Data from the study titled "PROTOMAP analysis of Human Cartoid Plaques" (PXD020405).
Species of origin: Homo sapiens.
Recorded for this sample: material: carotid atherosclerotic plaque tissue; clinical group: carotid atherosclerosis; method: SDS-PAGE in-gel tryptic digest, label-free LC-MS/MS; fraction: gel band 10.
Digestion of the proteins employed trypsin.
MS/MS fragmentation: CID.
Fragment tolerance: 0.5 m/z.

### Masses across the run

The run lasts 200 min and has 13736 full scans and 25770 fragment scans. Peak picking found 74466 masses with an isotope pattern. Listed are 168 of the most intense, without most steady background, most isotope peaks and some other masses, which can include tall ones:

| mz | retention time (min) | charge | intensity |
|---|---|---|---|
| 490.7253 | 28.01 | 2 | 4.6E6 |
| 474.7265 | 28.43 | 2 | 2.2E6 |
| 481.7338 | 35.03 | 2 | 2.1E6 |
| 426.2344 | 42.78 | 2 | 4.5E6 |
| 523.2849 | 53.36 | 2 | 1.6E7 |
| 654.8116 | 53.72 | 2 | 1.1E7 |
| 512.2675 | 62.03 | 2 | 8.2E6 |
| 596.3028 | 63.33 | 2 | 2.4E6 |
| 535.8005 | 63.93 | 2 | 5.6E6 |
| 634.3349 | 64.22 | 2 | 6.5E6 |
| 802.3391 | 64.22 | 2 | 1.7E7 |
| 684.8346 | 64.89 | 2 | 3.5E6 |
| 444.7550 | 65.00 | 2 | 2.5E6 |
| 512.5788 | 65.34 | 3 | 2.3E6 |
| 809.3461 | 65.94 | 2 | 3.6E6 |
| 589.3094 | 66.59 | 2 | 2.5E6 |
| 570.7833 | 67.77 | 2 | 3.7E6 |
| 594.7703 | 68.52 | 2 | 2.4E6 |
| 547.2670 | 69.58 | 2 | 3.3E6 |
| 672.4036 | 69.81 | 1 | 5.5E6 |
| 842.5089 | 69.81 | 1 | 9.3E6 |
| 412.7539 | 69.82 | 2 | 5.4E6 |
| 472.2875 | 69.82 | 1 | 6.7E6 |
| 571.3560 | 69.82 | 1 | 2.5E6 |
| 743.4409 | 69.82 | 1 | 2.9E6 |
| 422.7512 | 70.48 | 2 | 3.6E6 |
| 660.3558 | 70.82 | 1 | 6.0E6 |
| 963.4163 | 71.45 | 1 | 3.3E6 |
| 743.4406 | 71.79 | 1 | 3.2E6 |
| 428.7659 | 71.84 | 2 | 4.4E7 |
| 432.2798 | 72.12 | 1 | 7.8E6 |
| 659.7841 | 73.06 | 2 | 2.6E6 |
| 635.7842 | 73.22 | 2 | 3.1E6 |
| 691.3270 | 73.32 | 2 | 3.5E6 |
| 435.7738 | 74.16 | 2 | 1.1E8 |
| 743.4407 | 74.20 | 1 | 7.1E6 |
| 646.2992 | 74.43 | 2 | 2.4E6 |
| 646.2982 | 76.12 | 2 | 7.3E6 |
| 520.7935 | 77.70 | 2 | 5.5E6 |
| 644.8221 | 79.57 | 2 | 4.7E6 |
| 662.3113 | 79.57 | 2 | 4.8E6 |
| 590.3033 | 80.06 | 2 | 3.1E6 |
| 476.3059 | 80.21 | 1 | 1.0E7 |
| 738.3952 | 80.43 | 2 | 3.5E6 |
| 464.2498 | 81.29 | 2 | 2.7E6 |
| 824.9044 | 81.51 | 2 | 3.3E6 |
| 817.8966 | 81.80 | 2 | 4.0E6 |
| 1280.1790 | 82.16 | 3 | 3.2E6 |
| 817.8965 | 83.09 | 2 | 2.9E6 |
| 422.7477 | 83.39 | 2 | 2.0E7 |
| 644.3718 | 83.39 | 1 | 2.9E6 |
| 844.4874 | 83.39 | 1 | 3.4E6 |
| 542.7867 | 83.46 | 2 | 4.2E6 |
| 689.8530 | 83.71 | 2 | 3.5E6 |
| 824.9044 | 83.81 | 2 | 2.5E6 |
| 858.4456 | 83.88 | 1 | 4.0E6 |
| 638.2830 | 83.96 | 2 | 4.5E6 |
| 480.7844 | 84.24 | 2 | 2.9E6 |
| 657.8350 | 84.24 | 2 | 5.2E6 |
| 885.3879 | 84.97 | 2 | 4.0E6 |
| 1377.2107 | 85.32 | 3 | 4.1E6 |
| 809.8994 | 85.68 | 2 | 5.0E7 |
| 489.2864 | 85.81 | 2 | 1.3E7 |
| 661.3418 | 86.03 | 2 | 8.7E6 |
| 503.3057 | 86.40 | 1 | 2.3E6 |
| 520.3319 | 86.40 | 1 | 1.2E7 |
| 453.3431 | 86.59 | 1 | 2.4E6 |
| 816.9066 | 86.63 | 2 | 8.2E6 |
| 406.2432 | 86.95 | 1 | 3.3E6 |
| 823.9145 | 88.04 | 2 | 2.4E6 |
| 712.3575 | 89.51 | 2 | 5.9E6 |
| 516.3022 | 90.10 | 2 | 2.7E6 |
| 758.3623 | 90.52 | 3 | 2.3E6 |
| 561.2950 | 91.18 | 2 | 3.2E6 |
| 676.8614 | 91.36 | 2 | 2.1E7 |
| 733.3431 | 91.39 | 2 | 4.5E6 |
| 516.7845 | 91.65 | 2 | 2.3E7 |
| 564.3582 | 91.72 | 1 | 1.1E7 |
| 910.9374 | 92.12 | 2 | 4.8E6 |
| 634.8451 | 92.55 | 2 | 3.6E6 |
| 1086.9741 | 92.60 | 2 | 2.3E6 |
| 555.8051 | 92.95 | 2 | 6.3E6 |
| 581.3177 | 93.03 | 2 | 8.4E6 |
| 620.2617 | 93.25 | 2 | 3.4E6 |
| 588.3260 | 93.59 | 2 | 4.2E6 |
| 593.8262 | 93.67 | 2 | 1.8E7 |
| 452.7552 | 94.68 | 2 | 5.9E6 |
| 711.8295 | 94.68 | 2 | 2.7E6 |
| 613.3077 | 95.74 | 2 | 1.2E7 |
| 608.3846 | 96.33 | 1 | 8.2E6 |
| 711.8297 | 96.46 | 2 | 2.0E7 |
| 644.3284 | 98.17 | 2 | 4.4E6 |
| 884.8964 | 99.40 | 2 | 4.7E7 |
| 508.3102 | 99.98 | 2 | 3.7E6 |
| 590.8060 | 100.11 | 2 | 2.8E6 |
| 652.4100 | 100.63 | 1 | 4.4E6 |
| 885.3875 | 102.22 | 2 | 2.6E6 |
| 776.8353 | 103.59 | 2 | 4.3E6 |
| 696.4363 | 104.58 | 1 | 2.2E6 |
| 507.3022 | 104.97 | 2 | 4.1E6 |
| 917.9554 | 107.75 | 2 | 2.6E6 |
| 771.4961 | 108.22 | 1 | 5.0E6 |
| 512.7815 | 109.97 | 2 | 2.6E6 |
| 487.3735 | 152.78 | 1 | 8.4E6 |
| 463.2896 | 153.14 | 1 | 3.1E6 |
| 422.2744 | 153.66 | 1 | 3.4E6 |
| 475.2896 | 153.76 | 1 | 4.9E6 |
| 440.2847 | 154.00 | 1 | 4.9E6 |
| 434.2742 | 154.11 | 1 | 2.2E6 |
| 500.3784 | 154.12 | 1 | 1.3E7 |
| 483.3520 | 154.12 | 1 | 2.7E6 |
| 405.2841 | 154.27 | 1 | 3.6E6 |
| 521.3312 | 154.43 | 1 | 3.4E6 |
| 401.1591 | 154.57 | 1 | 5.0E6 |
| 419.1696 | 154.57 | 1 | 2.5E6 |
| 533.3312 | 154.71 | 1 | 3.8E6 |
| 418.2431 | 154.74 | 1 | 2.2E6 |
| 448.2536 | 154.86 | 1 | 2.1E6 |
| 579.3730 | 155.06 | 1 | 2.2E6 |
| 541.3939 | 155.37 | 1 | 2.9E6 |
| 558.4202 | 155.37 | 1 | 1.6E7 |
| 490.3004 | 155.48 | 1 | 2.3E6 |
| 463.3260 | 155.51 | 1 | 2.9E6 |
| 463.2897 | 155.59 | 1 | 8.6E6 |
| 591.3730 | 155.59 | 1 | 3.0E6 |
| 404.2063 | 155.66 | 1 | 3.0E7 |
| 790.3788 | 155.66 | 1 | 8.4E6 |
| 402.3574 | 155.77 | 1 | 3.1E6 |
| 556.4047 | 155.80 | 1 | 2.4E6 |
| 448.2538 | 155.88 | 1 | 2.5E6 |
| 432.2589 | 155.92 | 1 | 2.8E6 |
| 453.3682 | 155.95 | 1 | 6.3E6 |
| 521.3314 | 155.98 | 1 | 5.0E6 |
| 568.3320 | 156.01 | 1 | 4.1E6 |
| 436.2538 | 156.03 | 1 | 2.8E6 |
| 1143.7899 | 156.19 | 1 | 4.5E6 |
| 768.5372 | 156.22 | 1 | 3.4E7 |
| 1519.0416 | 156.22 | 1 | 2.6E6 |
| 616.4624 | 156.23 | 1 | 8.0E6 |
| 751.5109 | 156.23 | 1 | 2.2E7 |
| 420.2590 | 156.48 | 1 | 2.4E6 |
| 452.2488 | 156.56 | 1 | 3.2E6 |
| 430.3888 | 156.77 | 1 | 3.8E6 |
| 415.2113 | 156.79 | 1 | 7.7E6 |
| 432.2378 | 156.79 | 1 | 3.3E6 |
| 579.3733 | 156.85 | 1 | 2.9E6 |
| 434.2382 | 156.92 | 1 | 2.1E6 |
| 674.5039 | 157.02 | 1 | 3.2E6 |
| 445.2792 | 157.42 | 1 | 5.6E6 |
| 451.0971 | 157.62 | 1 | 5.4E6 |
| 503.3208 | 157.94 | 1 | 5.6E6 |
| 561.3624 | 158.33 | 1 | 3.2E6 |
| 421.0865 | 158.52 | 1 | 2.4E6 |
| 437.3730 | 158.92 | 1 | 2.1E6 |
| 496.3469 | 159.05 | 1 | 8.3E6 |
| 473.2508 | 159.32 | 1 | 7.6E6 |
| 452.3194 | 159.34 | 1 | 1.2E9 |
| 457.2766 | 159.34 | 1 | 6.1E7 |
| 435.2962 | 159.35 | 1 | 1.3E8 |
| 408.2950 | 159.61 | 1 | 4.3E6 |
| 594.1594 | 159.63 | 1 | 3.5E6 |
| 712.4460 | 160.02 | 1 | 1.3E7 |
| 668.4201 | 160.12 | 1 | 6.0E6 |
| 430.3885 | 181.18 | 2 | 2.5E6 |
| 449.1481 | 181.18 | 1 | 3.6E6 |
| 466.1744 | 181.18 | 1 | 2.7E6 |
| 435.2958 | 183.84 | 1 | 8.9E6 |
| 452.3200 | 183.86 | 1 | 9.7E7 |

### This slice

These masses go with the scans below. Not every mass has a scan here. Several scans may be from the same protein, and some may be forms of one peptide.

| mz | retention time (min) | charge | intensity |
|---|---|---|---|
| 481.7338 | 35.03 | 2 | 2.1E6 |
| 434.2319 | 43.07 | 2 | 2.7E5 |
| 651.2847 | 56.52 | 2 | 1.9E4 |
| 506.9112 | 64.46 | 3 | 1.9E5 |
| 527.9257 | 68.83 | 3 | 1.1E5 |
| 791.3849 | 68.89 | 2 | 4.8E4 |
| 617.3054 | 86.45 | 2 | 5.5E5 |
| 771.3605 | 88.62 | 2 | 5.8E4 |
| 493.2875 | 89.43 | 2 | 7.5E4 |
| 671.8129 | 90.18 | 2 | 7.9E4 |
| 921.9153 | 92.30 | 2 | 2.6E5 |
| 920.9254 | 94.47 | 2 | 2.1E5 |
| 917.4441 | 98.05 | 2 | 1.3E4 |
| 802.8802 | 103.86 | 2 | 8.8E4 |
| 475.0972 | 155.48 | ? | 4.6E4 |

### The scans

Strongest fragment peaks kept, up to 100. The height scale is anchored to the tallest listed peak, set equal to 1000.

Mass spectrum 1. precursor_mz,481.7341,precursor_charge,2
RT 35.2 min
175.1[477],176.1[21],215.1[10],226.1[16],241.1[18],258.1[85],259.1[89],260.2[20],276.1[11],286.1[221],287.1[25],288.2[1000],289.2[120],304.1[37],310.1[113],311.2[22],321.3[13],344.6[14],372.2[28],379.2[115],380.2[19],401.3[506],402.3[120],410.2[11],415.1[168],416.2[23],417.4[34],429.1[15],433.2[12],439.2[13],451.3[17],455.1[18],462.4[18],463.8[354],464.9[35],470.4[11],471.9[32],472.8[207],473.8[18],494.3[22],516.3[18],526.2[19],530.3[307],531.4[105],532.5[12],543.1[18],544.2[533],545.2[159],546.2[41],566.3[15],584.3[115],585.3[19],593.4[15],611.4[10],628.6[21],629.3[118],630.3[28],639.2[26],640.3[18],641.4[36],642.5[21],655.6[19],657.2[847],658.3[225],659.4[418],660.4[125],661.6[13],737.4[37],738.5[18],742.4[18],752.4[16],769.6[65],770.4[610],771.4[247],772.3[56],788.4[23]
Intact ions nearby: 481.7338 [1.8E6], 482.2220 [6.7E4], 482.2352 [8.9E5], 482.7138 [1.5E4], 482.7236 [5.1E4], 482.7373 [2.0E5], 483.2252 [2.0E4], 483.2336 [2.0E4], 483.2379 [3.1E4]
Assigned peaks:
770.4,b6-H2O+
175.1,y1+
659.4,y5+
771.4,b6-H2O+ iso1
286.1,b2-H2O+ or y2-H2O+
472.8,precursor-H2O++
660.4,y5+ iso1
788.4,b6+
Sequence: [+42.0106]-TC[+57.0215]LELER
Conf.: 0.60
Competing matches: [+42.0106]-TC[+57.0215]ELLER (0.20); [+42.0106]-TC[+57.0215]LLEER (0.15)
Source protein: Krueppel-like factor 6 (KLF6, Q99612) (or a close relative), if the peptide is right

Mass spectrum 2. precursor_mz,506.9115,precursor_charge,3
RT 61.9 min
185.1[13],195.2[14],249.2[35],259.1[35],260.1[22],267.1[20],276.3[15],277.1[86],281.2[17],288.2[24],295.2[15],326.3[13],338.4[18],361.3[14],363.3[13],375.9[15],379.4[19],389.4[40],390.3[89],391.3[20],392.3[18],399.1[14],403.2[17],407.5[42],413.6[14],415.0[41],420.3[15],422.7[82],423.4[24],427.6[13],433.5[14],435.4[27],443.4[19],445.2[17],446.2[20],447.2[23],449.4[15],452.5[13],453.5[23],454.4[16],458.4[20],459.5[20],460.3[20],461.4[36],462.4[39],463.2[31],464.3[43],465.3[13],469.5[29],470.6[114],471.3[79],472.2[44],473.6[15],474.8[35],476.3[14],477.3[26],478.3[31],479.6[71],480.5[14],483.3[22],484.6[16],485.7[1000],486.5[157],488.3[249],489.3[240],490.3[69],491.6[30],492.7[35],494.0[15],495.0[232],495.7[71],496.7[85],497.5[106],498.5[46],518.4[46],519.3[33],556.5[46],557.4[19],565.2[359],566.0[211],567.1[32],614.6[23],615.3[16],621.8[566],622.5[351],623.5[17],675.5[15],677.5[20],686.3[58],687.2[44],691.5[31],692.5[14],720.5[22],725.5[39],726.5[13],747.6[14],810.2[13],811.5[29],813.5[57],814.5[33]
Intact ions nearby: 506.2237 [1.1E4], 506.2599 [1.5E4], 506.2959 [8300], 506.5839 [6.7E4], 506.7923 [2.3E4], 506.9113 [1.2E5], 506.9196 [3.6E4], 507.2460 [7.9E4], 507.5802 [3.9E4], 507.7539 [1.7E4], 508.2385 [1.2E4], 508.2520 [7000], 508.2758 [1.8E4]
Assigned peaks:
621.8,y11++
565.2,y10++
390.3,b3+
277.1,b2+
422.7,y8++
518.4,y4+
389.4,y3+
249.2,a2+
391.3,b3+ iso1
Sequence: M[+15.9949]ELERPGGN[+0.9840]EITR
Conf.: 0.90
Source protein: Fibrinogen alpha chain (FGA, P02671)

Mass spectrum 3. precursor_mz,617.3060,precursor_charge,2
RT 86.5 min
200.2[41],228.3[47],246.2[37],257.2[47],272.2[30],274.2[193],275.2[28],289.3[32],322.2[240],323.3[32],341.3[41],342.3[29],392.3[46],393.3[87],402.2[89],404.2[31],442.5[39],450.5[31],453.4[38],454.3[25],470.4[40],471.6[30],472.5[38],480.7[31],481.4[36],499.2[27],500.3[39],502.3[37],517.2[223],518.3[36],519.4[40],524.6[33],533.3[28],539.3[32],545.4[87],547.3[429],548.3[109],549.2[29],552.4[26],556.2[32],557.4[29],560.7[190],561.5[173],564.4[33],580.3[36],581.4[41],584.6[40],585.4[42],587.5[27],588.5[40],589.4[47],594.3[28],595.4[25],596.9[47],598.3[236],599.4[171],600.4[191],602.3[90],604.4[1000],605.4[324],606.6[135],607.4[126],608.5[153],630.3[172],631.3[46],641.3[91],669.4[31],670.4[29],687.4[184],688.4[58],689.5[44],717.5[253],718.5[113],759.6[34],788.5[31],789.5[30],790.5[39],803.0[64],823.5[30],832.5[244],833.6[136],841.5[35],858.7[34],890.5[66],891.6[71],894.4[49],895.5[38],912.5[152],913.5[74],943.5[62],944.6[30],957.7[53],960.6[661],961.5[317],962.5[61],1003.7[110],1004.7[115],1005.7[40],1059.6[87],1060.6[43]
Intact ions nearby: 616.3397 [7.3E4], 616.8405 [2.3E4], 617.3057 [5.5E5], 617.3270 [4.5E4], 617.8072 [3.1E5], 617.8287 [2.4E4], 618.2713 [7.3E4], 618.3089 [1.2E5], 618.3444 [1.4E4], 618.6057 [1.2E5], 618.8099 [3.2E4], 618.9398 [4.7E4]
Assigned peaks:
604.4,y6+
960.6,y9+
547.3,y5+
605.4,y6+ iso1
961.5,y9+ iso1
717.5,y7+
832.5,y8+
322.2,y2+
517.2,b4+
274.2,b2+
560.7,y10++
687.4,b6+
630.3,b5+
608.5,precursor-H2O++
912.5,b9+
833.6,y8+ iso1
718.5,y7+ iso1
548.3,y5+ iso1
602.3,a5+
402.2,b3+
393.3,y3+
1059.6,b10+
913.5,b9+ iso1
943.5,y9-NH3+
688.4,b6+ iso1
894.4,b9-H2O+
631.3,b5+ iso1
1060.6,b10+ iso1
500.3,b4-NH3+
246.2,a2+
518.3,b4+ iso1
841.5,b8+
669.4,b6-H2O+
823.5,b8-H2O+
944.6,y9-NH3+ iso1
499.2,b4-H2O+
Sequence: LC[+57.0215]QDLGPGAFR
Conf.: 0.99
Source protein: Alpha-2-antiplasmin (SERPINF2, P08697)

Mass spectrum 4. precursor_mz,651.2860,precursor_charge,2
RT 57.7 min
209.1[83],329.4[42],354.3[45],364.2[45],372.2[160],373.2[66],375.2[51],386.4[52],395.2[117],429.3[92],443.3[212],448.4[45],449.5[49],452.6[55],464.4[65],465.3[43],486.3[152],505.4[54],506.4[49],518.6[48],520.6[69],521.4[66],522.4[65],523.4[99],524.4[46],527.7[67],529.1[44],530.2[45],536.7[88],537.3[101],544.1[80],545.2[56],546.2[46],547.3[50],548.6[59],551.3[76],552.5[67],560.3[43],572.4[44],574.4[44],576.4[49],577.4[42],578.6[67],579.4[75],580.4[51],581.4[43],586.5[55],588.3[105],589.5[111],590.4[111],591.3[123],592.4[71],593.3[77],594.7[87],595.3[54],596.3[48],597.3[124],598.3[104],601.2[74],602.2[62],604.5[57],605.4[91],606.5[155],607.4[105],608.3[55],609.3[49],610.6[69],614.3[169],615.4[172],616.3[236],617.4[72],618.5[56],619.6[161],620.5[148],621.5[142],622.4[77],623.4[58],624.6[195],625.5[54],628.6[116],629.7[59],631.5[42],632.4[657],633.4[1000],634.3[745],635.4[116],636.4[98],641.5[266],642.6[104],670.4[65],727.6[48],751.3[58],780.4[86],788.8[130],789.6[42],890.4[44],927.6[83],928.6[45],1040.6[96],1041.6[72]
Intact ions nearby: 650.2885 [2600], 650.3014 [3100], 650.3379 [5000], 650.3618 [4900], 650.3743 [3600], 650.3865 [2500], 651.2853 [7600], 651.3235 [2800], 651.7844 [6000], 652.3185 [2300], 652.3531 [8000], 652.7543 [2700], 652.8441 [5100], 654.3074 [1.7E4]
Assigned peaks: no ion series assigned
Sequence: not identified

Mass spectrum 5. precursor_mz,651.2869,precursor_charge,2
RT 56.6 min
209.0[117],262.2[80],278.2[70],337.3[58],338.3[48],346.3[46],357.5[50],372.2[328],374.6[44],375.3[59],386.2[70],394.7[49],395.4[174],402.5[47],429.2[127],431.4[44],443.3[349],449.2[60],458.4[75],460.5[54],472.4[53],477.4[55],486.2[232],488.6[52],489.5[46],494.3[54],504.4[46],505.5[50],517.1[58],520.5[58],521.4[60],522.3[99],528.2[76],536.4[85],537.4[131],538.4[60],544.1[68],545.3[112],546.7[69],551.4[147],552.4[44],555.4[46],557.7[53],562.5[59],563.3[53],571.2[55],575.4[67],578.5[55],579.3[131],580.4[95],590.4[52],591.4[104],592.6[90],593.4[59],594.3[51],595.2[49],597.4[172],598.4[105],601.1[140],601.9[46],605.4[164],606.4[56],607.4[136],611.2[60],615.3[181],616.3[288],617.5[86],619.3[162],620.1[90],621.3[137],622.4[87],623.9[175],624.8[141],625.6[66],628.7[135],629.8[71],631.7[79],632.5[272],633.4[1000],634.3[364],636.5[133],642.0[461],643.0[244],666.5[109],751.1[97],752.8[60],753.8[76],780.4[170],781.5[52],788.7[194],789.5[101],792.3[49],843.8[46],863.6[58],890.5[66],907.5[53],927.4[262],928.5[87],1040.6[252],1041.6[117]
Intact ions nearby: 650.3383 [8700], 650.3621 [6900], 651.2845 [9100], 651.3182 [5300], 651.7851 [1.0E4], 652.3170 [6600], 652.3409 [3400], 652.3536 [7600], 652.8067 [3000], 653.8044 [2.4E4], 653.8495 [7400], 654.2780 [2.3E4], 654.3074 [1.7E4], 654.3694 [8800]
Assigned peaks:
642.0,precursor-H2O++
927.4,y8+
1040.6,y9+
395.4,y3+
780.4,y7+
619.3,b5-NH3+
551.4,y5+
601.1,y10++
636.5,b5+
1041.6,y9+ iso1
666.5,y6+
522.3,b4+
928.5,y8+ iso1
262.2,b2+
890.5,b8-NH3+
375.3,b3+
477.4,y4-NH3+
907.5,b8+
781.5,y7+ iso1
504.4,b4-H2O+
552.4,y5+ iso1
Sequence: TC[+57.0215]IM[+15.9949]NN[+0.9840]GVGYR
Conf.: 0.95
Source protein: Hepatocyte growth factor-like protein (MST1, P26927)

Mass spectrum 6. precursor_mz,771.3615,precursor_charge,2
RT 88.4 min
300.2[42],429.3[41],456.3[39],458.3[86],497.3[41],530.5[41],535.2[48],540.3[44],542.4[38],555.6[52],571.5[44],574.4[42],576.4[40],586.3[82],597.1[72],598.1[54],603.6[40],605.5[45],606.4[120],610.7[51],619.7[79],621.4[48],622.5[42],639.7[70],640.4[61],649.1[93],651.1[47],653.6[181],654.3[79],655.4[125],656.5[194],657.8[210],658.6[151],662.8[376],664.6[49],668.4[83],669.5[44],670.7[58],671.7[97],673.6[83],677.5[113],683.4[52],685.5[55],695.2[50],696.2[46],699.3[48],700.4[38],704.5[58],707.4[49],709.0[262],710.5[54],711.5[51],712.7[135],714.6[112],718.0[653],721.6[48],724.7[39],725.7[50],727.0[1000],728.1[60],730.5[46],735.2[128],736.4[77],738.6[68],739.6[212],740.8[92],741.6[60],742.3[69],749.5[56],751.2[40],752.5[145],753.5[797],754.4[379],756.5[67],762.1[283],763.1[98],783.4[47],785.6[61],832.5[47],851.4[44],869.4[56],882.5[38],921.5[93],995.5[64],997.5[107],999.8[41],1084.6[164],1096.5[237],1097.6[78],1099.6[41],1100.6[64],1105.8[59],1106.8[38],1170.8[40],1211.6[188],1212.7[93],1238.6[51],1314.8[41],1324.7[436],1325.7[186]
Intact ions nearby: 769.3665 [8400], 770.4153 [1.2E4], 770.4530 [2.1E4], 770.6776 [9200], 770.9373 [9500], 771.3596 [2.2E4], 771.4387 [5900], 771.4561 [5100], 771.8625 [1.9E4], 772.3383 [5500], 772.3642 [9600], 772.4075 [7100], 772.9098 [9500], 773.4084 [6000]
Assigned peaks:
727.0,b13++
718.0,b13-H2O++
1324.7,b12+
662.8,b12++
1096.5,b10+
656.5,y6-NH3+
1211.6,b11+
1325.7,b12+ iso1
1084.6,y9+
655.4,y6-H2O+ or y12-H2O++
606.4,b11++
997.5,b9+
1212.7,y11+
921.5,y8+
458.3,b5+
673.6,y6+
1097.6,b10+ iso1
756.5,y7-H2O+
869.4,b8+
621.4,b6+
851.4,b8-H2O+
429.3,y4-NH3+
Sequence: DVDGAYM[+15.9949]TKVDLQA
Conf.: 0.99
Source protein: Keratin, type II cytoskeletal 1 (KRT1, P04264) (or a close relative), a common contaminant

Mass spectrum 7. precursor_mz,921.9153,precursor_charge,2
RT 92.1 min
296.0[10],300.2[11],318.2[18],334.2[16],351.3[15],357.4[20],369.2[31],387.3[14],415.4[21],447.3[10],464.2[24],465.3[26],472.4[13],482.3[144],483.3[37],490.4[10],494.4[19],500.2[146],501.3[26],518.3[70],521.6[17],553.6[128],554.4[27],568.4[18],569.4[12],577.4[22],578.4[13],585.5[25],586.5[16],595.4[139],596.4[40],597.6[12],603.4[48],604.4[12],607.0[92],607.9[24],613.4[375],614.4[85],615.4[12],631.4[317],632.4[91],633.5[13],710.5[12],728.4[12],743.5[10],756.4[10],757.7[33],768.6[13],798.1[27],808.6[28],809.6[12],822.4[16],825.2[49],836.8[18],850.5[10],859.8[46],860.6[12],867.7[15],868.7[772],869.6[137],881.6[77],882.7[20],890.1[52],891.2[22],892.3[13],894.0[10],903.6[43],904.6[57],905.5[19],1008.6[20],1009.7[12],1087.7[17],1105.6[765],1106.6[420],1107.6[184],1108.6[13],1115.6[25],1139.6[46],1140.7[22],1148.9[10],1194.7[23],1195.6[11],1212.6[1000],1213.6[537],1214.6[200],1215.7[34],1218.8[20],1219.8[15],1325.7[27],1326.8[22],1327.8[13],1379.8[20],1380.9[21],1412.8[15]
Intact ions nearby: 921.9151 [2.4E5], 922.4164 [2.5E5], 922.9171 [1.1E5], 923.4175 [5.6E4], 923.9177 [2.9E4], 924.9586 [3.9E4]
Assigned peaks:
1212.6,y9+
1213.6,y9+ iso1
613.4,b6-H2O+
631.4,b6+
500.2,b5-H2O+
607.0,y9++
632.4,b6+ iso1
614.4,b6-H2O+ iso1
518.3,b5+
603.4,a6+
903.6,y6+
1325.7,y10+
501.3,b5-H2O+ iso1
1115.6,y8+
1194.7,y9-H2O+
577.4,y4+
1326.8,y10+ iso1
Sequence: ISETSLPPDM[+31.9898]YEC[+57.0215]LR
Conf.: 0.90
Source protein: Lumican (LUM, P51884)

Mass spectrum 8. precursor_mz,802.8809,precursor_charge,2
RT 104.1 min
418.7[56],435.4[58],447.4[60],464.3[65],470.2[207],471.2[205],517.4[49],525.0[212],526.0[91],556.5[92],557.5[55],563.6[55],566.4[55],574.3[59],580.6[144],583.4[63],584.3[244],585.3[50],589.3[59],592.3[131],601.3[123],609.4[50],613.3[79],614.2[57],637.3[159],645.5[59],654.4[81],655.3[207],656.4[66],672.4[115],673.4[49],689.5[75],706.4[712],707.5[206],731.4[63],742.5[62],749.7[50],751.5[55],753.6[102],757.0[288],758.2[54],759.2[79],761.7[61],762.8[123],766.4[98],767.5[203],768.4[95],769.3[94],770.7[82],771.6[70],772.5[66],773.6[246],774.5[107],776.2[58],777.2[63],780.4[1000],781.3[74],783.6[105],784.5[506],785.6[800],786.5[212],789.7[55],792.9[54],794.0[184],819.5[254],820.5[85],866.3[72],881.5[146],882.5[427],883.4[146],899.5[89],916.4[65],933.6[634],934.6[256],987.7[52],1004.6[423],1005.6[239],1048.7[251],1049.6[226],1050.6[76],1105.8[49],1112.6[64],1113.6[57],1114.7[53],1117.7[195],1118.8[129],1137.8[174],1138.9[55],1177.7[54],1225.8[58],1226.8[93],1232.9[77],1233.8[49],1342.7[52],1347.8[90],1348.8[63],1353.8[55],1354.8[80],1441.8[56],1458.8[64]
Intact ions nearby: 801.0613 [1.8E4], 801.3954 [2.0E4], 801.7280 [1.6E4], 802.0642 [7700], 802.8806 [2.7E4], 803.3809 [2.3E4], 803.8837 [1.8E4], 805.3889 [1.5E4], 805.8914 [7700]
Assigned peaks:
706.4,y5+
933.6,y7+
882.5,b8-NH3+
1004.6,y8+
934.6,y7+ iso1
819.5,y6+
584.3,b5-NH3+
1005.6,y8+ iso1
470.2,b4-H2O+
655.3,b6-NH3+
707.5,y5+ iso1
1117.7,y9+
794.0,precursor-H2O++
883.4,b8-NH3+ iso1
881.5,b8-H2O+
592.3,y4+
1118.8,y9+ iso1
601.3,b5+
672.4,b6+
1347.8,y11+
899.5,b8+
820.5,y6+ iso1
654.4,b6-H2O+
689.5,y5-NH3+
656.4,b6-NH3+ iso1
916.4,y7-NH3+
464.3,y3+
583.4,b5-H2O+
1348.8,y11+ iso1
447.4,y3-NH3+
574.3,y4-H2O+
585.3,b5-NH3+ iso1
673.4,b6+ iso1
Sequence: QEDDLANINQW[+31.9898]VK
Conf.: 0.90
Source protein: Alpha-2-antiplasmin (SERPINF2, P08697)

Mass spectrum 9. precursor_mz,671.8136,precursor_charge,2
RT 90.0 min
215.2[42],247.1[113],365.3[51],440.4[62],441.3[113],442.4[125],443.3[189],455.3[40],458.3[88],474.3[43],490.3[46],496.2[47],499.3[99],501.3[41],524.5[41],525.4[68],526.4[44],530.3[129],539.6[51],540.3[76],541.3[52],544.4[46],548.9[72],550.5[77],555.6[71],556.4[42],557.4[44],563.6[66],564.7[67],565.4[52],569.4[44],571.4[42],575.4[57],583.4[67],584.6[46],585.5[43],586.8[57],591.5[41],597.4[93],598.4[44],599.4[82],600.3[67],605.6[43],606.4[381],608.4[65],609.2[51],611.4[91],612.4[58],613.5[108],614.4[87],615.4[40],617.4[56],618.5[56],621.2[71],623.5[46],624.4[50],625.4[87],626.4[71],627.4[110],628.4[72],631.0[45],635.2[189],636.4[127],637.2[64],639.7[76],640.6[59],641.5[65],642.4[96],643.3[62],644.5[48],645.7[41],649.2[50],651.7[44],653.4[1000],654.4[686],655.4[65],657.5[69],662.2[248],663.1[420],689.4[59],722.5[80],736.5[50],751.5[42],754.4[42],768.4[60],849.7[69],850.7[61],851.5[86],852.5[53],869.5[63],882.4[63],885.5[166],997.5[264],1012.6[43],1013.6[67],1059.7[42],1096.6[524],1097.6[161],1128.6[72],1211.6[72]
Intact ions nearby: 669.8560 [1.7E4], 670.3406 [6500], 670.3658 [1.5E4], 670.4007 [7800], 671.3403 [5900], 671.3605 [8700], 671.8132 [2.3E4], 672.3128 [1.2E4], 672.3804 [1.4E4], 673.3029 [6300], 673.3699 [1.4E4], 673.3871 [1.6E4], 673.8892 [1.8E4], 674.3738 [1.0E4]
Compared with scan 6, the neutral mass is about 199.10 Da lighter. Recurring here: that scan's b5+, b8+, b9+, b10+, b11+ and b11++. Shifted by that mass: scan 6's y6+ to 474.3 (y4+ here), y8+ to 722.5 (y6+ here), y9+ to 885.5 (y7+ here), y11+ to 1013.6 (y9+ here).
Assigned peaks:
1096.6,b10+
663.1,precursor-H2O++
606.4,b11++
997.5,b9+
443.3,y7++
885.5,y7+
1097.6,b10+ iso1
247.1,y2+
499.3,b9++
458.3,b5+
851.5,b8-H2O+
722.5,y6+
1211.6,b11+
1128.6,y10+
1013.6,y9+
869.5,b8+
768.4,b7+
575.4,y5+
852.5,b8-H2O+ iso1
557.4,y5-H2O+
474.3,y4+
215.2,b2+
Sequence: DVDGAYM[+15.9949]TKVDL
Conf.: 0.99
Source protein: Keratin, type II cytoskeletal 1 (KRT1, P04264) (or a close relative), a common contaminant

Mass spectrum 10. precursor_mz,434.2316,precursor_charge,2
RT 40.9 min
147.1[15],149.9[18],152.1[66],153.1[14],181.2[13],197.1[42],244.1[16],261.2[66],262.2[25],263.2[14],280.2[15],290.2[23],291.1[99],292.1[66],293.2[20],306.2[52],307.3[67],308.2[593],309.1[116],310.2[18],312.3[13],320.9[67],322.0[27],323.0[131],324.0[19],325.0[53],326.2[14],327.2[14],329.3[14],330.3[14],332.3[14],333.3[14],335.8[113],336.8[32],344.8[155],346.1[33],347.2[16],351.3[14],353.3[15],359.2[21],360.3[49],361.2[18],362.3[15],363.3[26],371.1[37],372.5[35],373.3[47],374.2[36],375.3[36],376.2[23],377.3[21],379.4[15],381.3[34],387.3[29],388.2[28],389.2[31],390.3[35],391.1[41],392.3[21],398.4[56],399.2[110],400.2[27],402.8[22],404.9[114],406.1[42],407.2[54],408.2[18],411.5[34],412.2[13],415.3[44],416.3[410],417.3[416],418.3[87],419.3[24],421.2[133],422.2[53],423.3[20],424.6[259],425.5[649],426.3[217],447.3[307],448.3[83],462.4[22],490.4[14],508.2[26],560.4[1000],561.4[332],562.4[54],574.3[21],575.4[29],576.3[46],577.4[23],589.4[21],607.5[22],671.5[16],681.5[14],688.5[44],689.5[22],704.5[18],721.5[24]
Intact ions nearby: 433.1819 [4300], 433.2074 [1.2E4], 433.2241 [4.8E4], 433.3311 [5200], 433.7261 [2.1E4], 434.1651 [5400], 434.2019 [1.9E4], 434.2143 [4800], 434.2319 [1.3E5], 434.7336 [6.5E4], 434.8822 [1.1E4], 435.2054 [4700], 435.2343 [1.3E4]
Assigned peaks:
425.5,precursor-H2O++
447.3,y4+
421.2,b3+
448.3,y4+ iso1
422.2,b3+ iso1
575.4,y5+
Sequence: EYKKGDK
Conf.: 0.65
Source protein: E3 ubiquitin-protein ligase RNF217 (RNF217, Q8TC41), if the peptide is right

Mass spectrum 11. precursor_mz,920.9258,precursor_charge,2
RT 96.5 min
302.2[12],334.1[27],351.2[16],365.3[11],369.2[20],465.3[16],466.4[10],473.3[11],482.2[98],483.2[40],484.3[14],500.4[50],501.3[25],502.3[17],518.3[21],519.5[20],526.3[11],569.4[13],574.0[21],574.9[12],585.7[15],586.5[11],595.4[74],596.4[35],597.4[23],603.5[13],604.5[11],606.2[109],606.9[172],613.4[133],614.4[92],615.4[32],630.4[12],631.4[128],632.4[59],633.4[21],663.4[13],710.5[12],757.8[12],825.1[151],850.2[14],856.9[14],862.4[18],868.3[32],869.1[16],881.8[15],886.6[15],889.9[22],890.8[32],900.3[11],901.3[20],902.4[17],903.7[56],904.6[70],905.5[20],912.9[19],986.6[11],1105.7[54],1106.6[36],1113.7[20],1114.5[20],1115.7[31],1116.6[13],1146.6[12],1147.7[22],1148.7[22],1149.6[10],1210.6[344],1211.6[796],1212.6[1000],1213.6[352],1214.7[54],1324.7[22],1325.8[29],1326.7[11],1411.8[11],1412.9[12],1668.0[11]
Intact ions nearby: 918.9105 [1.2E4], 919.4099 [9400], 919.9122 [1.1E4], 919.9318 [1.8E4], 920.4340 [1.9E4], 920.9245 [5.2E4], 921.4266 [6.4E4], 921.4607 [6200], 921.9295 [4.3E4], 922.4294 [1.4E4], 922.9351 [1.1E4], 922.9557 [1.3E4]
Assigned peaks:
1210.6,y9+
613.4,b6-H2O+
631.4,b6+
606.2,y9++
632.4,b6+ iso1
500.4,b5-H2O+
518.3,b5+
Sequence: ISETSLPPDM[+15.9949]YE[+14.0157]C[+57.0215]LR
Conf.: 0.25
Competing matches: ISETSLPPD[+14.0157]M[+15.9949]YEC[+57.0215]LR (0.05); ISETSLPPDM[+15.9949]YEC[+57.0215]LR[+14.0157] (0.05)
Source protein: Lumican (LUM, P51884), if the peptide is right

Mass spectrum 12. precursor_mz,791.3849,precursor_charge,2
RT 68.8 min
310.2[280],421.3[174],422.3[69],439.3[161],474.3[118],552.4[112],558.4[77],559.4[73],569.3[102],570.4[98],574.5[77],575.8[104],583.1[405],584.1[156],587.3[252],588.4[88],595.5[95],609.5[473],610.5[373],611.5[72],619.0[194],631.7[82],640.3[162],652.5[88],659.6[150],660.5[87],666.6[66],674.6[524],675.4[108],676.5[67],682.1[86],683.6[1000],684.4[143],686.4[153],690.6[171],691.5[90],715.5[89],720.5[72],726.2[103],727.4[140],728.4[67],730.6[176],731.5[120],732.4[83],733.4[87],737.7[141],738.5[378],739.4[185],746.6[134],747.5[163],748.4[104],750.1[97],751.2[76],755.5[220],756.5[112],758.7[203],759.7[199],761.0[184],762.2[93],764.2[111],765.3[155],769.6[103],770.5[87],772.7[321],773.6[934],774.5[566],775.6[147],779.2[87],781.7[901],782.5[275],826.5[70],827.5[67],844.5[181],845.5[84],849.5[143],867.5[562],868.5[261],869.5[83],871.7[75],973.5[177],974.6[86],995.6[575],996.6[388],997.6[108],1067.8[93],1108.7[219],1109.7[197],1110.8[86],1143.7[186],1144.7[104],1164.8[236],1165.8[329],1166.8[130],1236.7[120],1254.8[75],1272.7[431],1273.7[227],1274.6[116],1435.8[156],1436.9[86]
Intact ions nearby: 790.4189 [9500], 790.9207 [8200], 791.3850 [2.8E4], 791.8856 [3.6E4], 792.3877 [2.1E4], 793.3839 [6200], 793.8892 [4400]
Assigned peaks:
683.6,y11++
995.6,y8+
867.5,y7+
609.5,y5+
1272.7,b11+
996.6,y8+ iso1
738.5,y6+
310.2,y2+
868.5,y7+ iso1
587.3,b5+
1273.7,b11+ iso1
1108.7,y9+
619.0,y10++
1143.7,b10+
739.4,y6+ iso1
844.5,b7+
973.5,b8+
421.3,y3-H2O+
439.3,y3+
1435.8,b12+
849.5,y7-H2O+
1236.7,y10+
474.3,b4+
552.4,y4+
1144.7,b10+ iso1
569.3,b5-H2O+
715.5,b6+
588.4,b5+ iso1
1436.9,b12+ iso1
974.6,b8+ iso1
845.5,b7+ iso1
1254.8,b11-H2O+
720.5,y6-H2O+
826.5,b7-H2O+
Sequence: SEEQLKEEGIEYK
Conf.: 0.99
Source protein: Dihydrolipoyl dehydrogenase, mitochondrial (DLD, P09622)

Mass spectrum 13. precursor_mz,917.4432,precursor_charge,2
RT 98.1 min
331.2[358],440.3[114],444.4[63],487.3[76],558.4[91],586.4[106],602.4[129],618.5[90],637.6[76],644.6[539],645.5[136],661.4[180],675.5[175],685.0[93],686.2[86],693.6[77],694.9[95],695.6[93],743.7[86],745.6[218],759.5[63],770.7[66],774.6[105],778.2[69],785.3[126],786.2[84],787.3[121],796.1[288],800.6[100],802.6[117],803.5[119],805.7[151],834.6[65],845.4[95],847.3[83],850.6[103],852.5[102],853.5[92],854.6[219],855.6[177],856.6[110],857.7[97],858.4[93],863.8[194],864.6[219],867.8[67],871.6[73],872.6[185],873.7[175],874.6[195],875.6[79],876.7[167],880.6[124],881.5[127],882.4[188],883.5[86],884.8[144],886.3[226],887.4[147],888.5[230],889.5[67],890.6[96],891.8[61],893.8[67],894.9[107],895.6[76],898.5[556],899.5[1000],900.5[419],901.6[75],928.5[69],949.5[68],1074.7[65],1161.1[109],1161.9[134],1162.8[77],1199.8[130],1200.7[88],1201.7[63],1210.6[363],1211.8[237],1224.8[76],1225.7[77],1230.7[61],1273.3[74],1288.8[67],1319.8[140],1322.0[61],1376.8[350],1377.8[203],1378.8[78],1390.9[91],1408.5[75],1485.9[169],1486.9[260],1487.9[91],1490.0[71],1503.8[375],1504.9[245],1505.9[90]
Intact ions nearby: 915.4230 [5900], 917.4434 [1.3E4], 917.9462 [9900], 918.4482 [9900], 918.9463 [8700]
Assigned peaks:
1503.8,b14+
331.2,y3+
1376.8,y13+
796.1,y15++
1504.9,b14+ iso1
888.5,y8+
745.6,y14++
1377.8,y13+ iso1
675.5,y6+
1319.8,y12+
440.3,b4-H2O+
774.6,y7+
1390.9,b13+
618.5,y5+
487.3,a5+
871.6,y8-NH3+
1490.0,y14+
928.5,b9-H2O+
889.5,y8+ iso1
444.4,y4+
Sequence: NETLGGTC[+57.0215]LNVGC[+71.0371]IPSK
Conf.: 0.90
Source protein: Dihydrolipoyl dehydrogenase, mitochondrial (DLD, P09622)

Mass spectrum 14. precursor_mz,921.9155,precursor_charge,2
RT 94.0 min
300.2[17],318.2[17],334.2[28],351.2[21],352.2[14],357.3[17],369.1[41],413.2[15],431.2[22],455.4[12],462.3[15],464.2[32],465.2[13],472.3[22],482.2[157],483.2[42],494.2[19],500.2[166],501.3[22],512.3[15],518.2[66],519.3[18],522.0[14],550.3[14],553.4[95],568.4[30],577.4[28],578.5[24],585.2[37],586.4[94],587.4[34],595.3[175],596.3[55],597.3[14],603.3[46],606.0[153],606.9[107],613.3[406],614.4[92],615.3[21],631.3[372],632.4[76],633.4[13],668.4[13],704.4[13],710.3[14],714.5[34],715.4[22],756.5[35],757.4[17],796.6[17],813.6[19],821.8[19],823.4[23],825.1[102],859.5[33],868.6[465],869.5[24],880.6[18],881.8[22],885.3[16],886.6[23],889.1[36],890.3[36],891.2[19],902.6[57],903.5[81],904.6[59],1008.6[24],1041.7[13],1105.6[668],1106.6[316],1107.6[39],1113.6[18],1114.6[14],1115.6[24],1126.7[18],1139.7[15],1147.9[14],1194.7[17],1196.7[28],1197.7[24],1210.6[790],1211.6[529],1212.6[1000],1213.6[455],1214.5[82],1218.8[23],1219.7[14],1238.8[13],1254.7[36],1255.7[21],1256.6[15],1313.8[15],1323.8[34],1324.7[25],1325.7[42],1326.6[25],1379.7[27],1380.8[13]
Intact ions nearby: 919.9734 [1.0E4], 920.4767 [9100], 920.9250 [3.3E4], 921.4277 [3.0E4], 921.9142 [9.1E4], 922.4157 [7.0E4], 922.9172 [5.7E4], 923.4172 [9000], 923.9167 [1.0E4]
The same precursor as scan 7, but 2 min later. Recurring here: that scan's b5+, b6+, y4+, y6+, y8+, y9+ and y10+.
Assigned peaks:
1212.6,y9+
1213.6,y9+ iso1
613.3,b6-H2O+
631.3,b6+
500.2,b5-H2O+
614.4,b6-H2O+ iso1
903.5,y6+
632.4,b6+ iso1
518.2,b5+
904.6,y6+ iso1
603.3,a6+
1325.7,y10+
577.4,y4+
1326.6,y10+ iso1
1115.6,y8+
501.3,b5-H2O+ iso1
519.3,b5+ iso1
Sequence: ISETSLPPDM[+31.9898]YEC[+57.0215]LR
Conf.: 0.90
Source protein: Lumican (LUM, P51884)

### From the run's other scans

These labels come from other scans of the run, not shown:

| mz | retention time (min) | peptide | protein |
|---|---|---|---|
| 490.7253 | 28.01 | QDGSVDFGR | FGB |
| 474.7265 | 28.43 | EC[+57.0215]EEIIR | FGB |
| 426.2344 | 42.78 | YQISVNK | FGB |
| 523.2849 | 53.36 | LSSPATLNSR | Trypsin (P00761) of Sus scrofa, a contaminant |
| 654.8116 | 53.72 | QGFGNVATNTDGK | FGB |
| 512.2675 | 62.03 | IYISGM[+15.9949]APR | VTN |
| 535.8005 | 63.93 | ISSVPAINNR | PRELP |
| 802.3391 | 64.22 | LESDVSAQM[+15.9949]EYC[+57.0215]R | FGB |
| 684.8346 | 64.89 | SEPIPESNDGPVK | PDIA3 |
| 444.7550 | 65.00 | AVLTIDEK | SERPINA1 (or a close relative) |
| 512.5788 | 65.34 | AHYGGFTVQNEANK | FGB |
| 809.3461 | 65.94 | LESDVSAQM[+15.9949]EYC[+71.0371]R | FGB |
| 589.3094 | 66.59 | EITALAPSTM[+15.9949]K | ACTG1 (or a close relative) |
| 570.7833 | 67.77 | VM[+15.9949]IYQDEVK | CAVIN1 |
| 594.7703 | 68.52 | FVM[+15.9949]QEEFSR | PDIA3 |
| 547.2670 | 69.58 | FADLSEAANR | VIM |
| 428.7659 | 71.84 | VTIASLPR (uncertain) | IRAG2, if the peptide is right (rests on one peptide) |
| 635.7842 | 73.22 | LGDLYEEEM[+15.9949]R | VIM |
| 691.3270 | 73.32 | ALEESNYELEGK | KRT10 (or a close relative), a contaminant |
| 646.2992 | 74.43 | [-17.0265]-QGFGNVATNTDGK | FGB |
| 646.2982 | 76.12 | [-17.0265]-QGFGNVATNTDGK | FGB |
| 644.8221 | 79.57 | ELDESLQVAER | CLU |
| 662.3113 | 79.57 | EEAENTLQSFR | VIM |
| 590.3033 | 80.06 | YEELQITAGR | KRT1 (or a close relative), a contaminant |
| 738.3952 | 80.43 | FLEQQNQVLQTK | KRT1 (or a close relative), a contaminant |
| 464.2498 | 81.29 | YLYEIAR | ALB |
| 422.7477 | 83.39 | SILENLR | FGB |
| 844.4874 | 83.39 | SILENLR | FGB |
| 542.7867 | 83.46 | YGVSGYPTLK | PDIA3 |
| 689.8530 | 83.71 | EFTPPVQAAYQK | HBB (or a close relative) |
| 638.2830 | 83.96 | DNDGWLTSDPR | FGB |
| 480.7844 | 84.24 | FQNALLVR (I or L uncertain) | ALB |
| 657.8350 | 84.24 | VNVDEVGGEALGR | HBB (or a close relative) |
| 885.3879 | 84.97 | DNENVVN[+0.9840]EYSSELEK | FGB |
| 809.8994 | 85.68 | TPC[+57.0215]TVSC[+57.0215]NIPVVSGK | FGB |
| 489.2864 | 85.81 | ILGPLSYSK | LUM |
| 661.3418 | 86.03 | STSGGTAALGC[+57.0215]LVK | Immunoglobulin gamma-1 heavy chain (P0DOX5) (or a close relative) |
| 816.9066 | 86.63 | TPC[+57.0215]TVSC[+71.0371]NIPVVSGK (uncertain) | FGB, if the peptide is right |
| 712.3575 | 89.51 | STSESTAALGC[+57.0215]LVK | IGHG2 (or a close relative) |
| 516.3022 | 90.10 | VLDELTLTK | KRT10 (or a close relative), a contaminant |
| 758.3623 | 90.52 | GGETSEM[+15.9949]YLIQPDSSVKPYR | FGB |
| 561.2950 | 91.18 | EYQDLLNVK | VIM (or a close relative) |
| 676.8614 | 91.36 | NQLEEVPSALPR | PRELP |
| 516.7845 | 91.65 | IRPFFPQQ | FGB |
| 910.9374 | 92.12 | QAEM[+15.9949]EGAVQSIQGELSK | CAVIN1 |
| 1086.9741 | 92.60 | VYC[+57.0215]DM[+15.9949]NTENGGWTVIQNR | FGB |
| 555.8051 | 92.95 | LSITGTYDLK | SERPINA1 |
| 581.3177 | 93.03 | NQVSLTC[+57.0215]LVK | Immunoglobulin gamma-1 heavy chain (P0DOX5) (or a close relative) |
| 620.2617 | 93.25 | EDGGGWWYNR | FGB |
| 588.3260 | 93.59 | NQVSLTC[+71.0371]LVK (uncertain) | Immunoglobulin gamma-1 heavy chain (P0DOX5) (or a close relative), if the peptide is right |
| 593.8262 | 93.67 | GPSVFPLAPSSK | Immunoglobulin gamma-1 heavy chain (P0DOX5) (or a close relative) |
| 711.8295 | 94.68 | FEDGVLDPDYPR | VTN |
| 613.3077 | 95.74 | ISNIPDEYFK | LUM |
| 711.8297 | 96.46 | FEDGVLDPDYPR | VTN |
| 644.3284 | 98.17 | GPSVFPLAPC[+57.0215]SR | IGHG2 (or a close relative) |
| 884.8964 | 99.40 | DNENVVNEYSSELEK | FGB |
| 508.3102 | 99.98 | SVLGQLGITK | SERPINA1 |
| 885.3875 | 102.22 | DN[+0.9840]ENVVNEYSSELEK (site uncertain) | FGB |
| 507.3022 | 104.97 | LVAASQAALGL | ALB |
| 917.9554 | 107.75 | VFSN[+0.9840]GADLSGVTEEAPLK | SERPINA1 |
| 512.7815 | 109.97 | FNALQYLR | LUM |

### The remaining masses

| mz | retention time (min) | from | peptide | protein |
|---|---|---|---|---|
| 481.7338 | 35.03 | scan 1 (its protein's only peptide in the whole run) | [+42.0106]-TC[+57.0215]LELER (uncertain) | KLF6 (or a close relative), if the peptide is right (rests on one peptide) |
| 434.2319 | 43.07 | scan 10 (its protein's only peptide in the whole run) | EYKKGDK (uncertain) | RNF217, if the peptide is right (rests on one peptide) |
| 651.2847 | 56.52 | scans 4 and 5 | TC[+57.0215]IM[+15.9949]NN[+0.9840]GVGYR | MST1 |
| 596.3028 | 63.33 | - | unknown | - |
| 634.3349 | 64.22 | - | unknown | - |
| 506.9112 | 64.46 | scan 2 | M[+15.9949]ELERPGGN[+0.9840]EITR | FGA |
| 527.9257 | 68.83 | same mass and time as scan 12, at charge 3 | SEEQLKEEGIEYK | DLD |
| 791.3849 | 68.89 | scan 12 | SEEQLKEEGIEYK | DLD |
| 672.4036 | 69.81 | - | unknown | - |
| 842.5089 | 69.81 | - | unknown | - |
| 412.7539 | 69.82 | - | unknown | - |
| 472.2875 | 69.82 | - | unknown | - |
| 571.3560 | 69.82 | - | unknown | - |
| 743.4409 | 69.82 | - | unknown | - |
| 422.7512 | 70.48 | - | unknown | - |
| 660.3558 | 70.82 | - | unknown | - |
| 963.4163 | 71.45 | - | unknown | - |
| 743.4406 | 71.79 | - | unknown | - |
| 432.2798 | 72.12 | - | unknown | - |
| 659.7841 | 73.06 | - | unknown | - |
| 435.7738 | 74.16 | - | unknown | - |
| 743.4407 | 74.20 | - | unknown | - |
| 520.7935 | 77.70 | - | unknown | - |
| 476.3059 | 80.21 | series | probably an ethoxylated polymer, one of a series with steps of C2H4O | - |
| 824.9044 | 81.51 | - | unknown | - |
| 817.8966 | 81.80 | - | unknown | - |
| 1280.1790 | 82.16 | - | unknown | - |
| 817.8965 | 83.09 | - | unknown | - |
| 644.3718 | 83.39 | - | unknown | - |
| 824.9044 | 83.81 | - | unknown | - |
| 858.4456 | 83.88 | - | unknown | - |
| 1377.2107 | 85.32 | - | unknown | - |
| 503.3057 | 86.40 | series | probably an ethoxylated polymer, one of a series with steps of C2H4O | - |
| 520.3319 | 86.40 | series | probably an ethoxylated polymer, one of a series with steps of C2H4O | - |
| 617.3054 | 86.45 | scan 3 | LC[+57.0215]QDLGPGAFR | SERPINF2 |
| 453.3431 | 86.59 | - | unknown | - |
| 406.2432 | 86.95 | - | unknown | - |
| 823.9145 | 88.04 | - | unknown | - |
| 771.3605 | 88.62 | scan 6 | DVDGAYM[+15.9949]TKVDLQA | KRT1 (or a close relative), a contaminant |
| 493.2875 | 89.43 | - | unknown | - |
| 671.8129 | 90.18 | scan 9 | DVDGAYM[+15.9949]TKVDL | KRT1 (or a close relative), a contaminant |
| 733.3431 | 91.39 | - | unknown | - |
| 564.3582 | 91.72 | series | probably an ethoxylated polymer, one of a series with steps of C2H4O | - |
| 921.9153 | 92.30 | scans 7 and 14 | ISETSLPPDM[+31.9898]YEC[+57.0215]LR | LUM |
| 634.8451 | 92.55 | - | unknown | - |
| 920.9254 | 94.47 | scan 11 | ISETSLPPDM[+15.9949]YE[+14.0157]C[+57.0215]LR (only a guess) | LUM, if the peptide is right |
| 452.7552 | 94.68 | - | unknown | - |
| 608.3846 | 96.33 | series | probably an ethoxylated polymer, one of a series with steps of C2H4O | - |
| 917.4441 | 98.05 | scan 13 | NETLGGTC[+57.0215]LNVGC[+71.0371]IPSK | DLD |
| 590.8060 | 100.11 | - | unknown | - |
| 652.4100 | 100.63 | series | probably an ethoxylated polymer, one of a series with steps of C2H4O | - |
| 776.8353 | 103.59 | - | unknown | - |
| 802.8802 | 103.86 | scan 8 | QEDDLANINQW[+31.9898]VK | SERPINF2 |
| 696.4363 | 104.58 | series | probably an ethoxylated polymer, one of a series with steps of C2H4O | - |
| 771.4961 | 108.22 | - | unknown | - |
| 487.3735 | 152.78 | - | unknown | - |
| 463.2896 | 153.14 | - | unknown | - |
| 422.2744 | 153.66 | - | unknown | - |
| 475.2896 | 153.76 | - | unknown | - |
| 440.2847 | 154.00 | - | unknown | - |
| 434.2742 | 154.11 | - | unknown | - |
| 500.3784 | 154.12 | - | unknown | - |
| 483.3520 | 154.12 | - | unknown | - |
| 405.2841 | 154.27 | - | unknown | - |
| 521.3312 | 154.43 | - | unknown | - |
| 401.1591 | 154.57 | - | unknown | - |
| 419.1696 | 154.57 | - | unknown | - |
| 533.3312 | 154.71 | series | probably an ethoxylated polymer, one of a series with steps of C2H4O | - |
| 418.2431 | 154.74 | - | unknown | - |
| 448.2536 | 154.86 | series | probably an ethoxylated polymer, one of a series with steps of C2H4O | - |
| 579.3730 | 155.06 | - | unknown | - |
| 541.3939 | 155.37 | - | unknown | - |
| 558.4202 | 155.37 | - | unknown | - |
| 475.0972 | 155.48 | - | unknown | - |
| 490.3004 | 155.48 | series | probably an ethoxylated polymer, one of a series with steps of C2H4O | - |
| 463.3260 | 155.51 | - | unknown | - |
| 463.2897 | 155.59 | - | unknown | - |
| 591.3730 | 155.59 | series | probably an ethoxylated polymer, one of a series with steps of C2H4O | - |
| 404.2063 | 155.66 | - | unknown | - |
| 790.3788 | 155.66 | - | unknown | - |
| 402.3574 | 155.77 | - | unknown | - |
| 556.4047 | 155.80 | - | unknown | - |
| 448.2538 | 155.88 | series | probably an ethoxylated polymer, one of a series with steps of C2H4O | - |
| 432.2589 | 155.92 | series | probably an ethoxylated polymer, one of a series with steps of C2H4O | - |
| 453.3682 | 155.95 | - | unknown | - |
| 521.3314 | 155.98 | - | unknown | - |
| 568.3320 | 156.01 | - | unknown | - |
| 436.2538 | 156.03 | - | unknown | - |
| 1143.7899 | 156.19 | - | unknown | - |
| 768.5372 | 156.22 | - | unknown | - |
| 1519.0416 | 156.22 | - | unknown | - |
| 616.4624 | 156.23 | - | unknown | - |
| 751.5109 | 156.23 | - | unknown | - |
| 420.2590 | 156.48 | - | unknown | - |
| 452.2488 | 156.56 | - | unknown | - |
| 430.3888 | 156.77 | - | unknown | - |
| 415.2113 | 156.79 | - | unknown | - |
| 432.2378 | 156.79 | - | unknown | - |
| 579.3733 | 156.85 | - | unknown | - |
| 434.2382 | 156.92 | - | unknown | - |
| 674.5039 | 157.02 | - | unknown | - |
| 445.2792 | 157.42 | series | probably an ethoxylated polymer, one of a series with steps of C2H4O | - |
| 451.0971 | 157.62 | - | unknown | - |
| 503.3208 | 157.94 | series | probably an ethoxylated polymer, one of a series with steps of C2H4O | - |
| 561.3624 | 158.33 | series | probably an ethoxylated polymer, one of a series with steps of C2H4O | - |
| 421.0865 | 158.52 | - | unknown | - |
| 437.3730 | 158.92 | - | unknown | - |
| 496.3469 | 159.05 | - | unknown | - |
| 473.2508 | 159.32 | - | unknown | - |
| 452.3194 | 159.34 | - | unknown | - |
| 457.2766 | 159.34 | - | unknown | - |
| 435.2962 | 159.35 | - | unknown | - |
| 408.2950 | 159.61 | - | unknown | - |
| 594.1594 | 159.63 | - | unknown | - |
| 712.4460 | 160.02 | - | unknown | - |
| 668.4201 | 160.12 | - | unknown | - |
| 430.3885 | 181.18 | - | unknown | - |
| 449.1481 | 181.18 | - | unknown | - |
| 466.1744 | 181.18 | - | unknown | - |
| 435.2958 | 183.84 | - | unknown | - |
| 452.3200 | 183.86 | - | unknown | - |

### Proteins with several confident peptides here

- Scans 3 and 8: 2 peptides of Alpha-2-antiplasmin (SERPINF2, P08697). These scans cover residues 151-161 and 197-209 of its 491 residues.
- Scans 6 and 9: 2 peptides of Keratin, type II cytoskeletal 1 (KRT1, P04264), a common contaminant. These scans cover residues 290-303 of its 644 residues.
- Scans 12 and 13: 2 peptides of Dihydrolipoyl dehydrogenase, mitochondrial (DLD, P09622). These scans cover residues 73-89 and 405-417 of its 509 residues.